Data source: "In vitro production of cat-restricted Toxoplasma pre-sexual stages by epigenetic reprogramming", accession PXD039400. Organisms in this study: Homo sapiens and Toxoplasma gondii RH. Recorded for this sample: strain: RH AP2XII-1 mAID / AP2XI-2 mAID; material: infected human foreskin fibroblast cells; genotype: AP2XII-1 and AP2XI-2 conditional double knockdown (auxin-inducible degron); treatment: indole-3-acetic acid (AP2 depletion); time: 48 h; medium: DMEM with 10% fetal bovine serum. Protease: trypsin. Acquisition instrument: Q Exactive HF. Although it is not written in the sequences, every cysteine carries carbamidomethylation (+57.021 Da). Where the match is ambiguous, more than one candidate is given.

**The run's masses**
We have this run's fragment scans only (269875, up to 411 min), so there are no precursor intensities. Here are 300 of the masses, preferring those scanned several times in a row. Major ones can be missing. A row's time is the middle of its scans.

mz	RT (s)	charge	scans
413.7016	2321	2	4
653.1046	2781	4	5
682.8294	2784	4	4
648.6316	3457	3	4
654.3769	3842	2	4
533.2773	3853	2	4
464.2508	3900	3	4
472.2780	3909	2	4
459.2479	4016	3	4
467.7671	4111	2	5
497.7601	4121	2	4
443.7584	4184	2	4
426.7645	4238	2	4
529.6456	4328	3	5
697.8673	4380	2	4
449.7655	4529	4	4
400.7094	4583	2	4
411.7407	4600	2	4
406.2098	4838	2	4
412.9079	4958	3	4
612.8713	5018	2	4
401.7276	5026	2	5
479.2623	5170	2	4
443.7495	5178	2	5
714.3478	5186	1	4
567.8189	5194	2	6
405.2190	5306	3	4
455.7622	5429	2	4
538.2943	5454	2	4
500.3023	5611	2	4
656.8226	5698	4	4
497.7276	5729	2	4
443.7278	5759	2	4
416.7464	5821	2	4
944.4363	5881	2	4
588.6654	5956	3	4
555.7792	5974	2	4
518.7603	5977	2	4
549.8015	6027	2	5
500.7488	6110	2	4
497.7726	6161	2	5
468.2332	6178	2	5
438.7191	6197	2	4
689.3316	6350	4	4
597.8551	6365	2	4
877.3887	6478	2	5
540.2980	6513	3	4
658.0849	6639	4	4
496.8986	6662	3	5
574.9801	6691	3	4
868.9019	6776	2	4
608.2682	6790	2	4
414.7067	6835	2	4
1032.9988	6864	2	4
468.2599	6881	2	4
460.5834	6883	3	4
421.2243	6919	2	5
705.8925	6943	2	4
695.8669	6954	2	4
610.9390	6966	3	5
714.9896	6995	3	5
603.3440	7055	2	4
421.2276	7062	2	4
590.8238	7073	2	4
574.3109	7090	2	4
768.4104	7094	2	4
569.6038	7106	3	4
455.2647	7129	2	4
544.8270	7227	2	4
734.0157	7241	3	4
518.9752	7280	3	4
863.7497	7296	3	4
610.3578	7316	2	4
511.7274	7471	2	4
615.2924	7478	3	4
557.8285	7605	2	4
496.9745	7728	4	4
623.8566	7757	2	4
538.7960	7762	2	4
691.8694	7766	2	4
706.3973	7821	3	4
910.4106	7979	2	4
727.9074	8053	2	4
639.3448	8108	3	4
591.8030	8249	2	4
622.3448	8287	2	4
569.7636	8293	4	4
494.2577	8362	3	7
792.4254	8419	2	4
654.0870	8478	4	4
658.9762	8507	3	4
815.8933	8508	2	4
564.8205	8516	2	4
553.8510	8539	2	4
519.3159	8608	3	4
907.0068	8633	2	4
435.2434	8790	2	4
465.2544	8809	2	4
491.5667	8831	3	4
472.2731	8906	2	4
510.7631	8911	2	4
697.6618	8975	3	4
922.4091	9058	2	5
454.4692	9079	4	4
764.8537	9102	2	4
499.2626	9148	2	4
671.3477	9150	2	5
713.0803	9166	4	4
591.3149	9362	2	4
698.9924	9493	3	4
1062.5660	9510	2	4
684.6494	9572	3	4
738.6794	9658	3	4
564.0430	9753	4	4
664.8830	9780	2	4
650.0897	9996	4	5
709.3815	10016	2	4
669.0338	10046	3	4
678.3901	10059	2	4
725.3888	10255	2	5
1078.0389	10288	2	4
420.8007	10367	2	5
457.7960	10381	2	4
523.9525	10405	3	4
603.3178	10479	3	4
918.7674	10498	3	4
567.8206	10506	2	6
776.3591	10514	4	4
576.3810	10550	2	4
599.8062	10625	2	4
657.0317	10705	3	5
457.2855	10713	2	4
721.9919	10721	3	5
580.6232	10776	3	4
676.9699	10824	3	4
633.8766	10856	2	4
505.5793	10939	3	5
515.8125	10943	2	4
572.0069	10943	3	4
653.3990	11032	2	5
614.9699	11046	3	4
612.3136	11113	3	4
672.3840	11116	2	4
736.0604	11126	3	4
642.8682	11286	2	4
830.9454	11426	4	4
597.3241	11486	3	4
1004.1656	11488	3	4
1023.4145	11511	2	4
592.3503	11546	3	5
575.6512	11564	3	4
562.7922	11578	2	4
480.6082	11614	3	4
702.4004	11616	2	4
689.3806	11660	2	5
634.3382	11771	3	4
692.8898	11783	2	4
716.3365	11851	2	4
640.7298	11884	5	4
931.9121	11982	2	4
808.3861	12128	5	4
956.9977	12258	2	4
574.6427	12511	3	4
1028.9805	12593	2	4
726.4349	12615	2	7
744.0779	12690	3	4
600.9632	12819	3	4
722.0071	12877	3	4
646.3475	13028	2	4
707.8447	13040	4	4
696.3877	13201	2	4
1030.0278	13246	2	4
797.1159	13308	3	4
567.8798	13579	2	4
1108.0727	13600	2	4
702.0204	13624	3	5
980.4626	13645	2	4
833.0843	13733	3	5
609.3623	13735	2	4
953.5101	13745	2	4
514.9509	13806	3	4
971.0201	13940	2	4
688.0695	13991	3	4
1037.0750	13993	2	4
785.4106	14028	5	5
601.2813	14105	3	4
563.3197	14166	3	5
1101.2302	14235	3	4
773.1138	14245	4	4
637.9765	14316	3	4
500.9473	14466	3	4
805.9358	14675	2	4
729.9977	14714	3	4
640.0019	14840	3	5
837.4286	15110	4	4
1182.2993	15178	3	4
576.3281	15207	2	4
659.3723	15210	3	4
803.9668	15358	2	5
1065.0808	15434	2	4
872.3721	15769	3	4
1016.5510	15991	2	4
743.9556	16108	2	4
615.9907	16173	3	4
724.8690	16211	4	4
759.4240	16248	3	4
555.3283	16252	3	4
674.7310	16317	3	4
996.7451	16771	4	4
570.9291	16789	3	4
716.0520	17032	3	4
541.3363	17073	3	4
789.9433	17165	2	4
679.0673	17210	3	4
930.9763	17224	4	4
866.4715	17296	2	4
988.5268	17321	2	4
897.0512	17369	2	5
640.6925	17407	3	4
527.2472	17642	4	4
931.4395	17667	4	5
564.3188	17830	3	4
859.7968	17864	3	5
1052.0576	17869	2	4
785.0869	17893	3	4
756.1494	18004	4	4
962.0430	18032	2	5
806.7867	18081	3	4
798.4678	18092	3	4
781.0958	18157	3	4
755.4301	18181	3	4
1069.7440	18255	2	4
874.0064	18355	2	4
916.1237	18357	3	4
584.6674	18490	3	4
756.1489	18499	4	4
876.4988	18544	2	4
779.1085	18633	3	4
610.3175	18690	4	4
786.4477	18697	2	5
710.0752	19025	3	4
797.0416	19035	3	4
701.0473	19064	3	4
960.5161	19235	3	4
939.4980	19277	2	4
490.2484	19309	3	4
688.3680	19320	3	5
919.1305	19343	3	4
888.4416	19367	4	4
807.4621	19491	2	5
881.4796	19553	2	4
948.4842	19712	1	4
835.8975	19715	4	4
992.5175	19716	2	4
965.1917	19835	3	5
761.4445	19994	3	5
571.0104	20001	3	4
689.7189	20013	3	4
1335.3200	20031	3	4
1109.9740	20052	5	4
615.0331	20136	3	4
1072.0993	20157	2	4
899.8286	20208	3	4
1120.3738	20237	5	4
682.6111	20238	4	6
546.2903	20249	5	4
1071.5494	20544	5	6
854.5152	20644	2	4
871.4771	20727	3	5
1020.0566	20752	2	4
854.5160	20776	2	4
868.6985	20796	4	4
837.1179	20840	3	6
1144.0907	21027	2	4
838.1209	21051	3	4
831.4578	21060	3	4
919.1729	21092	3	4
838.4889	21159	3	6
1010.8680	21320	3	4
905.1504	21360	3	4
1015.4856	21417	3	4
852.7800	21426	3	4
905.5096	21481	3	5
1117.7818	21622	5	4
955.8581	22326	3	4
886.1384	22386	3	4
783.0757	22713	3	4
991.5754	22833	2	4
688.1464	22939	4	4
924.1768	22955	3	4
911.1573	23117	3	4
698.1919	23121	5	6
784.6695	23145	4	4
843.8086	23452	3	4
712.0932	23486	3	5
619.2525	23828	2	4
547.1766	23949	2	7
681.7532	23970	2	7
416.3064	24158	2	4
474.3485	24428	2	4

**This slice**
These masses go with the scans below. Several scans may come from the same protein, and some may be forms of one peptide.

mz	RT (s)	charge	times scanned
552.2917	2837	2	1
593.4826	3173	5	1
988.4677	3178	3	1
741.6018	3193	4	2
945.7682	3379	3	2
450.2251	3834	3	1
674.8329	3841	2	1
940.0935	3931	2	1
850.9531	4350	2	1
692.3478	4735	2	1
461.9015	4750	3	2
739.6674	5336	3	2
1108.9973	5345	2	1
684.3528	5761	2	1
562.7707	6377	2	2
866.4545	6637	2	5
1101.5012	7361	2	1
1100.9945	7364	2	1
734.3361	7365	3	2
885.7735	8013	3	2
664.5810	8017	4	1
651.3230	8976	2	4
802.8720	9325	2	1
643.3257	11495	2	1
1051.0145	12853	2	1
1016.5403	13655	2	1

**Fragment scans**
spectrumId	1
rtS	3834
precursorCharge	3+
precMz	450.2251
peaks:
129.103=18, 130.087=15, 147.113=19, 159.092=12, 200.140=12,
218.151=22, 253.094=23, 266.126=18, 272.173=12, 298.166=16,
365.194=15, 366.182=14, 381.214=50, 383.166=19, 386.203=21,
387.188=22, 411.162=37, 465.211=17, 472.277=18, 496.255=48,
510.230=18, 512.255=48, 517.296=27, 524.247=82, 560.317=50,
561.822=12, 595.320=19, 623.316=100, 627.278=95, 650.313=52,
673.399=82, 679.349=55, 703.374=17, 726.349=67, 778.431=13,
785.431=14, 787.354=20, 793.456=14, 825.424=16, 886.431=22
Candidate sequences:
1) GTDHIVVDMYAK (99%)
Fragment assignments:
623.316: b6
627.278: y5
524.247: b5
726.349: y6
381.214: y3
512.255: y4
496.255: a5
411.162: b4
253.094: DH internal
218.151: y2
147.113: y1
595.320: a6
383.166: a4
129.103: y1-H2O
825.424: y7
130.087: y1-NH3
200.140: y2-H2O

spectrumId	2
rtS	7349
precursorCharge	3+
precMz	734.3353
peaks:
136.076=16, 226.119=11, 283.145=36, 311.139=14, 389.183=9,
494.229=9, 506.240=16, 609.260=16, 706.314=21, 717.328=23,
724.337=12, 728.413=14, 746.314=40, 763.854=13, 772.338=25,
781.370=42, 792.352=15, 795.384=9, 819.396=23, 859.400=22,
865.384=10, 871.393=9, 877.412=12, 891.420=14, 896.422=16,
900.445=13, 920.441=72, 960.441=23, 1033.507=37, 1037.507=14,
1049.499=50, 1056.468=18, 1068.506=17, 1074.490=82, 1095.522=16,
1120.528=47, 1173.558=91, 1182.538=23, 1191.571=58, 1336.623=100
Candidate sequences:
1) YFVDDPQYVNTLHDSMEK (99%)
Fragment assignments:
1336.623: y11
1173.558: y10
1074.490: y9
781.370: y13 2+
746.314: y6
283.145: a2
960.441: y8
859.400: y7
609.260: y5
136.076: imm Y
311.139: b2
724.337: y12-NH3 2+
226.119: PQ internal
494.229: y4
389.183: y3-H2O

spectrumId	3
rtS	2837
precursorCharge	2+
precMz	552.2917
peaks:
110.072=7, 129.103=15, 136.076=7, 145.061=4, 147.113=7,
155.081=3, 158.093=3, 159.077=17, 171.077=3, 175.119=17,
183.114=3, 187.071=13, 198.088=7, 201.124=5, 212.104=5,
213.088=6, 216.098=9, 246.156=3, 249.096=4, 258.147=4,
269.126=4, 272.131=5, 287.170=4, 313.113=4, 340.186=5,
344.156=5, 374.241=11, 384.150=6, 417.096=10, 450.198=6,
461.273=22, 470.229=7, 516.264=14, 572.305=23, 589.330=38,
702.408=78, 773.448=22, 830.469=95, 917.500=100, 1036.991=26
Candidate sequences:
1) DASGALQSGAVK (99%)
Fragment assignments:
917.500: y10
830.469: y9
702.408: y7
589.330: y6
572.305: y6-NH3
773.448: y8
461.273: y5
159.077: a2
129.103: y1-H2O
187.071: b2
374.241: y4
216.098: QS internal
147.113: y1
198.088: QS-H2O internal
384.150: b5-H2O
344.156: QSGA internal
145.061: SG internal
313.113: b4-H2O

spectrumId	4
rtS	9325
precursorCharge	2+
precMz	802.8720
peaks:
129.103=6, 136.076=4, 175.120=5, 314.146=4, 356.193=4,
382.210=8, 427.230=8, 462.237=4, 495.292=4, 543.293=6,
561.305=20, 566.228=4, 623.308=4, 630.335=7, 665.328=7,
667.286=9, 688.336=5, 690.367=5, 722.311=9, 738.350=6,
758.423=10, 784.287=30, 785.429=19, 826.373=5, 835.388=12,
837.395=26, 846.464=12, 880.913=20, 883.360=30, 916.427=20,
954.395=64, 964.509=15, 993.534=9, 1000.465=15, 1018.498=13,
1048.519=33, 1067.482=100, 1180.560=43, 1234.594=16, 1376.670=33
Candidate sequences: unknown

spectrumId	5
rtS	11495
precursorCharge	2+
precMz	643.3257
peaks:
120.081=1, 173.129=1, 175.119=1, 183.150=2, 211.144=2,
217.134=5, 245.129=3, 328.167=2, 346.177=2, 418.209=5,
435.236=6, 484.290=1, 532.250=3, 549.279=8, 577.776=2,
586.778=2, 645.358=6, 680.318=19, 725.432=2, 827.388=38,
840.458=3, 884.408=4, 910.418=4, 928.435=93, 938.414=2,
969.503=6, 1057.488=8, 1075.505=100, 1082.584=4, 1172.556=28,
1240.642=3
Candidate sequences:
1) LPFTFMNPYR (99%)
Fragment assignments:
1075.505: y8
928.435: y7
827.388: y6
1172.556: y9
680.318: y5
1057.488: y8-H2O
549.279: y4
435.236: y3
418.209: y3-NH3
217.134: PF-CO internal
910.418: y7-H2O
532.250: y4-NH3
245.129: PF internal
346.177: PFT internal
577.776: y9-H2O 2+
211.144: b2
183.150: a2
586.778: y9 2+
328.167: PFT-H2O internal
120.081: imm F
175.119: y1

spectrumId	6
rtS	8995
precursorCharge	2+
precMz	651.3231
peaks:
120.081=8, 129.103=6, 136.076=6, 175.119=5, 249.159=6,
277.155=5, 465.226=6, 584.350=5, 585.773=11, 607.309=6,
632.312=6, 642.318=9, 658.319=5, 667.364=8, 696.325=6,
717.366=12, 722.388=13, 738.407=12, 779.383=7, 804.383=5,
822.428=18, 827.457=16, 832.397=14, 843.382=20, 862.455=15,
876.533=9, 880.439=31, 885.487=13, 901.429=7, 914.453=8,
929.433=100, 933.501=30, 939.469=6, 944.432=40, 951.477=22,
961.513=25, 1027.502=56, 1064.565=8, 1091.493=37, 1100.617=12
Relative to scan 5, the neutral mass is about 15.99 Da heavier. The peaks in common include scan 5's y1. Moved by the same mass: scan 5's y5 to 696.325, y6 to 843.382, y7 to 944.432, y8 to 1091.493.
Candidate sequences:
1) LPFTFM(+15.99)NPYR (99%)
Fragment assignments:
1027.502: y8-CH4SO
944.432: y7
1091.493: y8
880.439: y7-CH4SO
843.382: y6
585.773: y9-H2O 2+
642.318: p-H2O 2+
120.081: imm F
779.383: y6-CH4SO
696.325: y5
136.076: imm Y
632.312: y5-CH4SO
175.119: y1

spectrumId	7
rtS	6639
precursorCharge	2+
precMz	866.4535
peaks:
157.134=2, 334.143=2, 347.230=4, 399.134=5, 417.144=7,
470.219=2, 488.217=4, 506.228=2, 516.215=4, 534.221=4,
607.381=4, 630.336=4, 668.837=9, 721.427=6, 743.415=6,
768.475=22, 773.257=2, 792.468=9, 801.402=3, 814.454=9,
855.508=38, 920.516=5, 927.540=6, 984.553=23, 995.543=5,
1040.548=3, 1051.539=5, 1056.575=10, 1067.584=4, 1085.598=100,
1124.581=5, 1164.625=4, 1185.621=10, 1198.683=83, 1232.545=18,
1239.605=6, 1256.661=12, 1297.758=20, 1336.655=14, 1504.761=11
Candidate sequences:
1) EASM(+15.99)VITESPAALQLR (90%)
Fragment assignments:
1085.598: y10
1198.683: y11
855.508: y8
984.553: y9
768.475: y7
1297.758: y12
417.144: b4-H2O
534.221: b5
1067.584: y10-H2O
516.215: b5-H2O
506.228: a5
334.143: SM(+15.99)V internal
Likely also present: TELEAEELALQQAQR [z=2] - y5 630.336, y6 743.415, y7 814.454, y8 927.540, y10 1185.621, y11 1256.661

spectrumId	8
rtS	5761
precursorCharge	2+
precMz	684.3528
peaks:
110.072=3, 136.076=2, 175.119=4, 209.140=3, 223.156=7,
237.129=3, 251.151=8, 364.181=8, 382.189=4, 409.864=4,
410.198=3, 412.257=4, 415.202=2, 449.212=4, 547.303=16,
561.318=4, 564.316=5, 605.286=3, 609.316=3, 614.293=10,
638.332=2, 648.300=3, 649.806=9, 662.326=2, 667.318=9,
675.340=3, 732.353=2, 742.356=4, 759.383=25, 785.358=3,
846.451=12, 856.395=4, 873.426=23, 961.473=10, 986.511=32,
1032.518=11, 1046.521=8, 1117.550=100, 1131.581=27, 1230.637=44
Candidate sequences:
1) HLMLNPDICVR (99%)
Fragment assignments:
1117.550: y9
1230.637: y10
986.511: y8
759.383: y6
873.426: y7
547.303: y4
251.151: b2
364.181: b3-H2O
223.156: a2
175.119: y1
856.395: y7-NH3
742.356: y6-NH3
382.189: b3
110.072: imm H
675.340: p-H2O 2+
609.316: b5
662.326: y5

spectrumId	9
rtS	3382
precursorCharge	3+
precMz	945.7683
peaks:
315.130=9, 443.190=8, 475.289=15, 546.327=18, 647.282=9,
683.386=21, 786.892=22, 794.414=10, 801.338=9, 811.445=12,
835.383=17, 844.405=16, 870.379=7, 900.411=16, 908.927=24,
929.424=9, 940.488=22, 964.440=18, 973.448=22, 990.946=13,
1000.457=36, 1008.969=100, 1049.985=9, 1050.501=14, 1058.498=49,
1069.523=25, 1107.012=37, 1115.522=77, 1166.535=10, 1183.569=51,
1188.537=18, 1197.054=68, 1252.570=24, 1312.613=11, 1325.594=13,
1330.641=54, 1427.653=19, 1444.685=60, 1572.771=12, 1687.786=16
Candidate sequences:
1) ANEQYNVAEEDKNFNEEQHASQLK (99%)
Fragment assignments:
1008.969: y17 2+
1115.522: y19 2+
1197.054: y20 2+
1444.685: y12
1330.641: y11
1183.569: y10
1058.498: y18 2+
1107.012: y19-NH3 2+
1000.457: y17-NH3 2+
1069.523: y9
908.927: y15 2+
1252.570: y21-NH3 2+
786.892: y13 2+
940.488: y8
973.448: y16 2+
683.386: y6
1427.653: y12-NH3
964.440: y16-H2O 2+
1188.537: y20-NH3 2+
546.327: y5
844.405: y14 2+
1687.786: y14
900.411: y15-NH3 2+
475.289: y4
1325.594: y22 2+
1572.771: y13
811.445: y7
794.414: y7-NH3
1166.535: y10-NH3
315.130: b3
1049.985: y18-NH3 2+
443.190: b4

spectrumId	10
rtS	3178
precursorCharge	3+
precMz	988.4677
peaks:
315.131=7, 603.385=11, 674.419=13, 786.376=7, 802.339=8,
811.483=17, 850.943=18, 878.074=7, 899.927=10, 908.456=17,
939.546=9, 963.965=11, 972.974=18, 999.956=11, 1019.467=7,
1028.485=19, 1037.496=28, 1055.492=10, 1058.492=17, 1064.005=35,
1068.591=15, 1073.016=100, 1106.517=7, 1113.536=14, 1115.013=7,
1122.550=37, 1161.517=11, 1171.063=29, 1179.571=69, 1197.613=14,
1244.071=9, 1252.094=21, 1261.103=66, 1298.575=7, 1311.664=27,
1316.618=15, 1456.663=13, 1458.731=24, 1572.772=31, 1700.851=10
Compared with scan 9, the neutral mass is about 128.10 Da heavier. Recurring here: that scan's b3. Shifted by that mass: scan 9's y4 to 603.385 (y5 here), y5 to 674.419 (y6 here), y6 to 811.483 (y7 here), y7 to 939.546 (y8 here), y8 to 1068.591 (y9 here).
Candidate sequences:
1) ANEQYNVAEEDKNFNEEQHASQLKK (99%)
Fragment assignments:
1073.016: y18 2+
1179.571: y20 2+
1261.103: y21 2+
1122.550: y19 2+
1064.005: y18-H2O 2+
1572.772: y13
1171.063: y20-NH3 2+
1037.496: y17 2+
1311.664: y11
1458.731: y12
1252.094: y21-H2O 2+
1028.485: y17-H2O 2+
972.974: y16 2+
850.943: y14 2+
908.456: y15 2+
811.483: y7
1316.618: y22-NH3 2+
1068.591: y9
1197.613: y10
1113.536: y19-H2O 2+
674.419: y6
603.385: y5
963.965: y16-H2O 2+
1700.851: y14
939.546: y8
802.339: b7-NH3
315.131: b3

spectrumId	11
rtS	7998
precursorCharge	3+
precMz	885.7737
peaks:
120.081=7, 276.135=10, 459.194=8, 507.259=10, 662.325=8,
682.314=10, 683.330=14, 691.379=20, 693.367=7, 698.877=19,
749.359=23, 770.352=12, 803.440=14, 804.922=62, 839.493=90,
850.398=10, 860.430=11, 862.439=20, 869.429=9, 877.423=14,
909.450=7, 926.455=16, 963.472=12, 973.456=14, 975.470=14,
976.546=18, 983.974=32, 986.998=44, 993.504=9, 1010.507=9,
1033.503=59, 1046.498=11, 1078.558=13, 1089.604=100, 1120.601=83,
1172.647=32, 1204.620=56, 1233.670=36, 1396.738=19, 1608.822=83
Candidate sequences:
1) FQNSIVDNEPDYLGSHPWGVRPK (99%)
Fragment assignments:
839.493: y7
1608.822: y14
1120.601: y10
804.922: y14 2+
1033.503: y18 2+
1233.670: y11
983.974: y17 2+
1396.738: y12
698.877: y12 2+
976.546: y8
926.455: y16 2+
975.470: y17-NH3 2+
860.430: y15-H2O 2+
276.135: b2
869.429: y15 2+
459.194: b4-H2O
120.081: imm F

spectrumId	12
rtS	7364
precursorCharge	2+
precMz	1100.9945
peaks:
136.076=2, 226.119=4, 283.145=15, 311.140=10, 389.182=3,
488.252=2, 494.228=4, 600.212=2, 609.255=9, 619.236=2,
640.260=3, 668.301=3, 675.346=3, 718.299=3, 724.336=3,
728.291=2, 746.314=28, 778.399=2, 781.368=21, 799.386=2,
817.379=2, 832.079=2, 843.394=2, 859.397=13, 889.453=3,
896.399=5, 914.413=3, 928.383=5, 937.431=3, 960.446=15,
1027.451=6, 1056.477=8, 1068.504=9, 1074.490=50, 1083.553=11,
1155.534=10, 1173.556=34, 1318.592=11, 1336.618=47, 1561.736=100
The same neutral mass as scan 2, at another charge and at about the same time. Shared peaks include scan 2's y5, y6, y7, y8, y9, y10, y11 and y13 2+.
Candidate sequences:
1) YFVDDPQYVNTLHDSMEK (99%)
Fragment assignments:
1561.736: y13
1074.490: y9
1336.618: y11
1173.556: y10
746.314: y6
781.368: y13 2+
283.145: a2
960.446: y8
859.397: y7
1155.534: y10-H2O
311.140: b2
609.255: y5
1056.477: y9-H2O
896.399: y15 2+
226.119: PQ internal
494.228: y4
724.336: y12-NH3 2+
389.182: y3-H2O
640.260: b5
488.252: PQYV internal
136.076: imm Y

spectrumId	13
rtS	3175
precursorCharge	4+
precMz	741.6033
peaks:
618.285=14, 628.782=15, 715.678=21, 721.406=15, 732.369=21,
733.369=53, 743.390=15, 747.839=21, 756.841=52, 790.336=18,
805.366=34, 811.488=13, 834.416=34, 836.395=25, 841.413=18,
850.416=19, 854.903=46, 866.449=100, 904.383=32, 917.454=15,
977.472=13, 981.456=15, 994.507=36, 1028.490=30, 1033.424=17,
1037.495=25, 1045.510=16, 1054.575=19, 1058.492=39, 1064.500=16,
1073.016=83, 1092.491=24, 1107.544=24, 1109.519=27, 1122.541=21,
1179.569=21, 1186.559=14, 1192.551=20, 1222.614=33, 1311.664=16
The same neutral mass as scan 10, at another charge and at about the same time. The peaks in common include that scan's y11, y17 2+, y18 2+, y19 2+ and y20 2+.
Candidate sequences:
1) ANEQYNVAEEDKNFNEEQHASQLKK (90%)
Fragment assignments:
1073.016: y18 2+
1028.490: y17-H2O 2+
1037.495: y17 2+
1122.541: y19 2+
1179.569: y20 2+
715.678: y18 3+
1311.664: y11
1064.500: y18-NH3 2+
Likely also present: LLM(+15.99)QM(+15.99)TESELQK [z=2] - y6 733.369, y7 834.416, y8 981.456, y9 1109.519

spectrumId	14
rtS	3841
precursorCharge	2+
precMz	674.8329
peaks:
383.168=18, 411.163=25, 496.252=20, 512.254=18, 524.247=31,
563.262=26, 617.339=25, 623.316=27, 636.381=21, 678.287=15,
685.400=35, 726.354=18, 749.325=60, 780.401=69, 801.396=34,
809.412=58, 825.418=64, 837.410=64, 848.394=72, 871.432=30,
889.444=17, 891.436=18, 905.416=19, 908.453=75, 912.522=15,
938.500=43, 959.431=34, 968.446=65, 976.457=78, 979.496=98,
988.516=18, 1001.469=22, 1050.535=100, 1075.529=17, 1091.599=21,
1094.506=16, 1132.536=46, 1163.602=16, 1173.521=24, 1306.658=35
Same neutral mass as scan 1, in a different charge state and at about the same time. Recurring here: scan 1's b4, b5, b6, y4, y6 and y7.
Candidate sequences:
1) GTDHIVVDMYAK (90%)
Fragment assignments:
968.446: b9
825.418: y7
837.410: b8
809.412: a8
938.500: y8
524.247: b5
623.316: b6
411.163: b4
496.252: a5
726.354: y6
383.168: a4
512.254: y4
Likely also present: ALIAAQYSGAQVR [z=2] - y6 617.339, y7 780.401, y8 908.453, y9 979.496, y10 1050.535

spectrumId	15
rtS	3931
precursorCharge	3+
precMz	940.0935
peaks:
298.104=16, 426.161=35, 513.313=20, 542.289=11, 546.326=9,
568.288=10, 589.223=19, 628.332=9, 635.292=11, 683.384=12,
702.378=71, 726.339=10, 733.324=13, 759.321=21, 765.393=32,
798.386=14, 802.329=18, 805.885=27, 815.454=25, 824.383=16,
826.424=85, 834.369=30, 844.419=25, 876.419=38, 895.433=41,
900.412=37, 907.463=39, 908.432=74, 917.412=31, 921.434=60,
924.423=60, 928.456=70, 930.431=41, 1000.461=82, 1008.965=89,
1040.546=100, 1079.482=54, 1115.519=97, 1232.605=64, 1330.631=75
Candidate sequences:
1) AN(-17.03)EQYNVAEEDKNFNEEQHASQLK (35%)
2) none of these (65%)
Fragment assignments:
1115.519: y19 2+
1008.965: y17 2+
1000.461: y17-NH3 2+
1330.631: y11
900.412: y15-NH3 2+
426.161: b4
589.223: b5
802.329: b7
298.104: b3
683.384: y6
546.326: y5

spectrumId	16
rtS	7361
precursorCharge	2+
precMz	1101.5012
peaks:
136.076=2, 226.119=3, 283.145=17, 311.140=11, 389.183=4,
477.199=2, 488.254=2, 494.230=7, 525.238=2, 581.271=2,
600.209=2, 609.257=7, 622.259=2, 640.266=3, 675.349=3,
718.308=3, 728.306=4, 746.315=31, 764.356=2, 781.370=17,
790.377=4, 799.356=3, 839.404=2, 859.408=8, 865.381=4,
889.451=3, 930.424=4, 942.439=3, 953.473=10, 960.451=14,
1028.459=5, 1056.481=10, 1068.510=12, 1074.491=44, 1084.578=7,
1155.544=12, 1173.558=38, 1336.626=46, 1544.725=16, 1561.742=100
Candidate sequences:
1) YFVDDPQYVNTLHDSMEK with an M+1 precursor (99%)
Fragment assignments:
1561.742: y13
1336.626: y11
1074.491: y9
1173.558: y10
746.315: y6
283.145: a2
781.370: y13 2+
1544.725: y13-NH3
960.451: y8
1155.544: y10-H2O
311.140: b2
1056.481: y9-H2O
859.408: y7
609.257: y5
494.230: y4
389.183: y3-H2O
728.306: y6-H2O
865.381: b7
942.439: y8-H2O
226.119: PQ internal
640.266: b5
477.199: y4-NH3
136.076: imm Y
622.259: b5-H2O
525.238: b4
488.254: PQYV internal

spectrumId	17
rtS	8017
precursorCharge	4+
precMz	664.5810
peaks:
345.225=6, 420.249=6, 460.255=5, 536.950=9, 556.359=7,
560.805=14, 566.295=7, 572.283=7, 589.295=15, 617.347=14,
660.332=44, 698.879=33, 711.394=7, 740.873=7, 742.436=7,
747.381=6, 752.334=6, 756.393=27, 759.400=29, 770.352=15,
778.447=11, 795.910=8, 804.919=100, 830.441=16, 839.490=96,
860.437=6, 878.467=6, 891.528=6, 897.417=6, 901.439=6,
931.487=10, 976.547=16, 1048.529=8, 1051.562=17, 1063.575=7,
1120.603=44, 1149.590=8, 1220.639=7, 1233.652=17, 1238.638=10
Same neutral mass as scan 11, at another charge and at about the same time. The peaks in common include scan 11's y7, y8, y10, y12 2+ and y14 2+.
Candidate sequences:
1) FQNSIVDNEPDYLGSHPWGVRPK (90%)
Fragment assignments:
804.919: y14 2+
839.490: y7
1120.603: y10
698.879: y12 2+
756.393: y13 2+
976.547: y8
560.805: y10 2+
617.347: y11 2+
536.950: y14 3+
795.910: y14-H2O 2+
572.283: b5-H2O
556.359: y5
742.436: y6
1063.575: y9
860.437: y15-H2O 2+
747.381: y13-H2O 2+
420.249: y7 2+

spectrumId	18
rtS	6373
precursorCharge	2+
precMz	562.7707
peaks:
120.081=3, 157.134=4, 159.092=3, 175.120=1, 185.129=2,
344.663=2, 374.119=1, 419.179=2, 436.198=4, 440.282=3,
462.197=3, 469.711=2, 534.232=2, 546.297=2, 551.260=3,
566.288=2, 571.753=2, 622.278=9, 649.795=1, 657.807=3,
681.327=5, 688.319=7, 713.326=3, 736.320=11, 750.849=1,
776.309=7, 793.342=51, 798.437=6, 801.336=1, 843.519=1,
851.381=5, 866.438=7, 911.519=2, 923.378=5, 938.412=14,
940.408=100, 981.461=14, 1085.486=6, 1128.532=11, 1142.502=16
Candidate sequences:
1) AIFGNWCTR (99%)
Fragment assignments:
940.408: y7
793.342: y6
736.320: y5
622.278: y4
776.309: y6-NH3
923.378: y7-NH3
157.134: a2
436.198: y3
120.081: imm F
462.197: y7-NH3 2+
159.092: imm W
185.129: b2
175.120: y1

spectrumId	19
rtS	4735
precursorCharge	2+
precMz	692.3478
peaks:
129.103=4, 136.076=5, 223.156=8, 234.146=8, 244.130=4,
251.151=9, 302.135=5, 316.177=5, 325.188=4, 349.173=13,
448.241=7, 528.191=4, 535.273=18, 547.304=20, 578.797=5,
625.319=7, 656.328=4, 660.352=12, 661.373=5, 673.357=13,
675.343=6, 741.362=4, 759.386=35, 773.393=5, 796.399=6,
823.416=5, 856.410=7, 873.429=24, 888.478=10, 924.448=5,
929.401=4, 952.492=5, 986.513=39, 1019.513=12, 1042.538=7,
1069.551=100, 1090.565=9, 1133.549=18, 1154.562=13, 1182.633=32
Against scan 8, the neutral mass is about 15.99 Da heavier. The peaks in common include that scan's b2, y4, y6, y7 and y8. Moved by the same mass: scan 8's b5 to 625.319, y9 to 1133.549.
Candidate sequences:
1) HLM(+15.99)LNPDICVR (99%)
Fragment assignments:
1069.551: y9-CH4SO
986.513: y8
759.386: y6
1182.633: y10-CH4SO
873.429: y7
547.304: y4
1133.549: y9
660.352: p-CH4SO 2+
251.151: b2
223.156: a2
856.410: y7-NH3
625.319: b5
773.393: b7-CH4SO
325.188: LNP internal

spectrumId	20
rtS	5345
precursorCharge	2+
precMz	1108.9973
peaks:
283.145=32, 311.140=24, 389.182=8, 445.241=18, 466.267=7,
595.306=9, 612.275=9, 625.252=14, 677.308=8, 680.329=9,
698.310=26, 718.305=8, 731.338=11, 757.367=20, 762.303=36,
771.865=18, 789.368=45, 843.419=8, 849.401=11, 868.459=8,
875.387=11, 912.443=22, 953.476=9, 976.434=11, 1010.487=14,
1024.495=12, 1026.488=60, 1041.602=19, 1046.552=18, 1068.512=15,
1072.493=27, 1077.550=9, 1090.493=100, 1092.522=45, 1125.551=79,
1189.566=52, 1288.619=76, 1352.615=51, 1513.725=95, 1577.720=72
Relative to scan 2, the neutral mass is about 16.00 Da heavier. Shared peaks include scan 2's b2. Moved by the same mass: scan 2's y5 to 625.252, y6 to 762.303, y7 to 875.387, y8 to 976.434, y9 to 1090.493.
Candidate sequences:
1) YFVDDPQYVNTLHDSM(+15.99)EK (99%)
Fragment assignments:
1090.493: y9
1513.725: y13-CH4SO
1125.551: y10-CH4SO
1288.619: y11-CH4SO
1577.720: y13
1026.488: y9-CH4SO
1189.566: y10
1352.615: y11
789.368: y13 2+
762.303: y6
283.145: a2
1072.493: y9-H2O
698.310: y6-CH4SO
311.140: b2
912.443: y8-CH4SO
757.367: y13-CH4SO 2+
625.252: y5
976.434: y8
875.387: y7
389.182: PQY internal

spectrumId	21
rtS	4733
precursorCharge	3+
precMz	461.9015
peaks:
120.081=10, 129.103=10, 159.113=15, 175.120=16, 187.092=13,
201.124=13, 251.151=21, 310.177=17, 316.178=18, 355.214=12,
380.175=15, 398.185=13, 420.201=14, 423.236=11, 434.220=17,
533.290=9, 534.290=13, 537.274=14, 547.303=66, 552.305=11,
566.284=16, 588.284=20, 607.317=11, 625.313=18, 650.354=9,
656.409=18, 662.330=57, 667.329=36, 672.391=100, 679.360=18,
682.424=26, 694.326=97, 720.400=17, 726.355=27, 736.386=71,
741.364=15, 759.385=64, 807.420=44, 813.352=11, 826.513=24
Same neutral mass as scan 19, at another charge and at about the same time. Shared peaks include scan 19's b2, b5, y4 and y6.
Candidate sequences:
1) HLM(+15.99)LNPDICVR (99%)
Fragment assignments:
547.303: y4
759.385: y6
662.330: y5
251.151: b2
625.313: b5
434.220: y3
175.120: y1
380.175: b3-H2O
398.185: b3

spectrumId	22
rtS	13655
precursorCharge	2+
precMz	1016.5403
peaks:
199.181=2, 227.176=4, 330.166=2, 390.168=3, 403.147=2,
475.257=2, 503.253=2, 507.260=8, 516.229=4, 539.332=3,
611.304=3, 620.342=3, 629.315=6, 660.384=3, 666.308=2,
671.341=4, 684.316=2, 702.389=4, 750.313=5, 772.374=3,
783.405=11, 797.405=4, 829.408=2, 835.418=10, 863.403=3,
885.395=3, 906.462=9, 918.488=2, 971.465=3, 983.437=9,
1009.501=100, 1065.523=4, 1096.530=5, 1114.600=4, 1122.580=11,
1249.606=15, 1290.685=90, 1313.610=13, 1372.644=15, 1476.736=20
Candidate sequences:
1) ILIDTGEPAIPEYISCLK (90%)
Fragment assignments:
1009.501: y8
1290.685: y11
1476.736: y13
1122.580: y9
783.405: y6
507.260: y4
750.313: PEYISC internal
227.176: b2
671.341: PAIPEY internal
620.342: y5
390.168: PEY internal
403.147: DTGE internal
199.181: a2
330.166: IDT internal
503.253: IPEY internal

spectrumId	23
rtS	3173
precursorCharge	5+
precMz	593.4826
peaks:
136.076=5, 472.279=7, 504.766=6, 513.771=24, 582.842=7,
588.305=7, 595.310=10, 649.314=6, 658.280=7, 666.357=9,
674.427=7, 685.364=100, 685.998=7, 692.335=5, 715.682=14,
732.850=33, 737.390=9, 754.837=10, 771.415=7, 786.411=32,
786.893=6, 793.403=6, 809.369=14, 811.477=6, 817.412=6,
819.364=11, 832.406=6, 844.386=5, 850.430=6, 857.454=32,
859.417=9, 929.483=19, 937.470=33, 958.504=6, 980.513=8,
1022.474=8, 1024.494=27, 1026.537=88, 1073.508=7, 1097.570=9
Candidate sequences:
1) ANEQYNVAEEDKNFNEEQHASQLKK (60%)
2) none of these (40%)
Fragment assignments:
715.682: y18 3+
819.364: b7
674.427: y6
811.477: y7
786.893: y13 2+
136.076: imm Y

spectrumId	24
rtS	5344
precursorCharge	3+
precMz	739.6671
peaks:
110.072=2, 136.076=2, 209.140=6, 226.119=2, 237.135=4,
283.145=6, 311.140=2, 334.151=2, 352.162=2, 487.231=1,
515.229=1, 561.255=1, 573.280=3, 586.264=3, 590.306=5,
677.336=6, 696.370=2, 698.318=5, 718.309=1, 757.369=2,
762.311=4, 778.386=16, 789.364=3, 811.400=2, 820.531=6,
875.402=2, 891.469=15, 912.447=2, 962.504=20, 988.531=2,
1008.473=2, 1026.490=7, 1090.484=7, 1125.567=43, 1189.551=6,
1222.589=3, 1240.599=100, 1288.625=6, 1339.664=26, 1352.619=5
Same neutral mass as scan 20, in a different charge state and at about the same time. Shared peaks include scan 20's b2, y6, y7, y9, y10, y11 and y13 2+.
Candidate sequences:
1) YFVDDPQYVNTLHDSM(+15.99)EK (90%)
Fragment assignments:
1026.490: y9-CH4SO
1090.484: y9
1189.551: y10
1288.625: y11-CH4SO
283.145: a2
1352.619: y11
698.318: y6-CH4SO
762.311: y6
789.364: y13 2+
136.076: imm Y
311.140: b2
912.447: y8-CH4SO
811.400: y7-CH4SO
110.072: imm H
875.402: y7
757.369: y13-CH4SO 2+
561.255: y5-CH4SO

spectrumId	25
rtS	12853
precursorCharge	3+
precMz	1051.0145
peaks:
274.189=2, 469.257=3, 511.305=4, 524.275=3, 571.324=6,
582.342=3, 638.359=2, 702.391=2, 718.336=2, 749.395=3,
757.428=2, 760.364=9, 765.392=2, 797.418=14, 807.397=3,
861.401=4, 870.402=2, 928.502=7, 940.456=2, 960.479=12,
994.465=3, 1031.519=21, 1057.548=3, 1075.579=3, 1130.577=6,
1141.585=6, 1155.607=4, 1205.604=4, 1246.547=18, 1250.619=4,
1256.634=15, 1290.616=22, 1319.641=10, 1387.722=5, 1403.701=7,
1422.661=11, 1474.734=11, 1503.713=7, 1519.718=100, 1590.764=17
Candidate sequences: unknown

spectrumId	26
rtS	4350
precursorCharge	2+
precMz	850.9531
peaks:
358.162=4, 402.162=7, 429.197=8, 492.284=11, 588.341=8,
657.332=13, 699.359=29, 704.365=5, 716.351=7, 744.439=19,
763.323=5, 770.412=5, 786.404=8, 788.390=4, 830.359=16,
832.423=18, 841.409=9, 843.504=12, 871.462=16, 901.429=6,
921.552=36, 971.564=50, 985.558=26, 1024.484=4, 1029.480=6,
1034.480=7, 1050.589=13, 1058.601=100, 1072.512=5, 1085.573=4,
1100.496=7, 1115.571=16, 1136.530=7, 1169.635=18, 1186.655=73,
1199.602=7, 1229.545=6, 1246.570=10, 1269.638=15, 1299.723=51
Candidate sequences:
1) DASGALQSGAVK(+27.99)TAIQR (40%)
2) none of these (60%)
Fragment assignments:
1058.601: y10
1186.655: y11
1299.723: y12
971.564: y9
744.439: y6
1169.635: y11-NH3
843.504: y7
588.341: y5
402.162: b5

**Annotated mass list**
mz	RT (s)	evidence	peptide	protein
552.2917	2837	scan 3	DASGALQSGAVK	toxofilin
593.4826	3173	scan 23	ANEQYNVAEEDKNFNEEQHASQLKK (uncertain)	toxofilin, if the peptide is right
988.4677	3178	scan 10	ANEQYNVAEEDKNFNEEQHASQLKK	toxofilin
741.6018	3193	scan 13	ANEQYNVAEEDKNFNEEQHASQLKK	toxofilin
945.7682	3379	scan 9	ANEQYNVAEEDKNFNEEQHASQLK	toxofilin
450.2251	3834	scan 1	GTDHIVVDMYAK	NADH-ubiquinone reductase complex 1 MLRQ subunit (A0A125YY22)
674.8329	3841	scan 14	GTDHIVVDMYAK	NADH-ubiquinone reductase complex 1 MLRQ subunit (A0A125YY22)
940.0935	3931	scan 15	AN(-17.03)EQYNVAEEDKNFNEEQHASQLK (only a guess)	toxofilin, if the peptide is right
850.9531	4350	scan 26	DASGALQSGAVK(+27.99)TAIQR (only a guess)	toxofilin, if the peptide is right
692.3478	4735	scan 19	HLM(+15.99)LNPDICVR	NADH-ubiquinone reductase complex 1 MLRQ subunit (A0A125YY22)
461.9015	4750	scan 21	HLM(+15.99)LNPDICVR	NADH-ubiquinone reductase complex 1 MLRQ subunit (A0A125YY22)
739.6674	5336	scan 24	YFVDDPQYVNTLHDSM(+15.99)EK	NADH-ubiquinone reductase complex 1 MLRQ subunit (A0A125YY22)
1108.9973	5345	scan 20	YFVDDPQYVNTLHDSM(+15.99)EK	NADH-ubiquinone reductase complex 1 MLRQ subunit (A0A125YY22)
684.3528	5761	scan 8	HLMLNPDICVR	NADH-ubiquinone reductase complex 1 MLRQ subunit (A0A125YY22)
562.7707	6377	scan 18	AIFGNWCTR	NADH-ubiquinone reductase complex 1 MLRQ subunit (A0A125YY22)
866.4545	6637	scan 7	EASM(+15.99)VITESPAALQLR	STOM
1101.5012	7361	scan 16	YFVDDPQYVNTLHDSMEK with an M+1 precursor	NADH-ubiquinone reductase complex 1 MLRQ subunit (A0A125YY22)
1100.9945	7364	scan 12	YFVDDPQYVNTLHDSMEK	NADH-ubiquinone reductase complex 1 MLRQ subunit (A0A125YY22)
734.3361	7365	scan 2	YFVDDPQYVNTLHDSMEK	NADH-ubiquinone reductase complex 1 MLRQ subunit (A0A125YY22)
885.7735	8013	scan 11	FQNSIVDNEPDYLGSHPWGVRPK	NADH-ubiquinone reductase complex 1 MLRQ subunit (A0A125YY22)
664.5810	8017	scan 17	FQNSIVDNEPDYLGSHPWGVRPK	NADH-ubiquinone reductase complex 1 MLRQ subunit (A0A125YY22)
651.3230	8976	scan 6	LPFTFM(+15.99)NPYR	NADH-ubiquinone reductase complex 1 MLRQ subunit (A0A125YY22)
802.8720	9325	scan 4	unlabelled	-
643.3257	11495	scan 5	LPFTFMNPYR	NADH-ubiquinone reductase complex 1 MLRQ subunit (A0A125YY22)
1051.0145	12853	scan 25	unlabelled	-
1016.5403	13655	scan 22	ILIDTGEPAIPEYISCLK	LACTB2

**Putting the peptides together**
- Scans 1, 2, 5, 6, 8, 11, 12, 14, 16, 17, 18, 19, 20, 21 and 24: 6 peptides of NADH-ubiquinone reductase complex 1 MLRQ subunit (TGVEG_306670, A0A125YY22, Toxoplasma gondii). These scans cover residues 48-68, 101-111, 144-166 and 174-201 of its 220 residues.
- Scans 3, 9, 10 and 13: 3 peptides of Toxofilin (toxofilin, Q9NG25, Toxoplasma gondii). These scans cover residues 197-208 and 214-238 of its 245 residues. Scans 15, 23 and 26 may belong here too.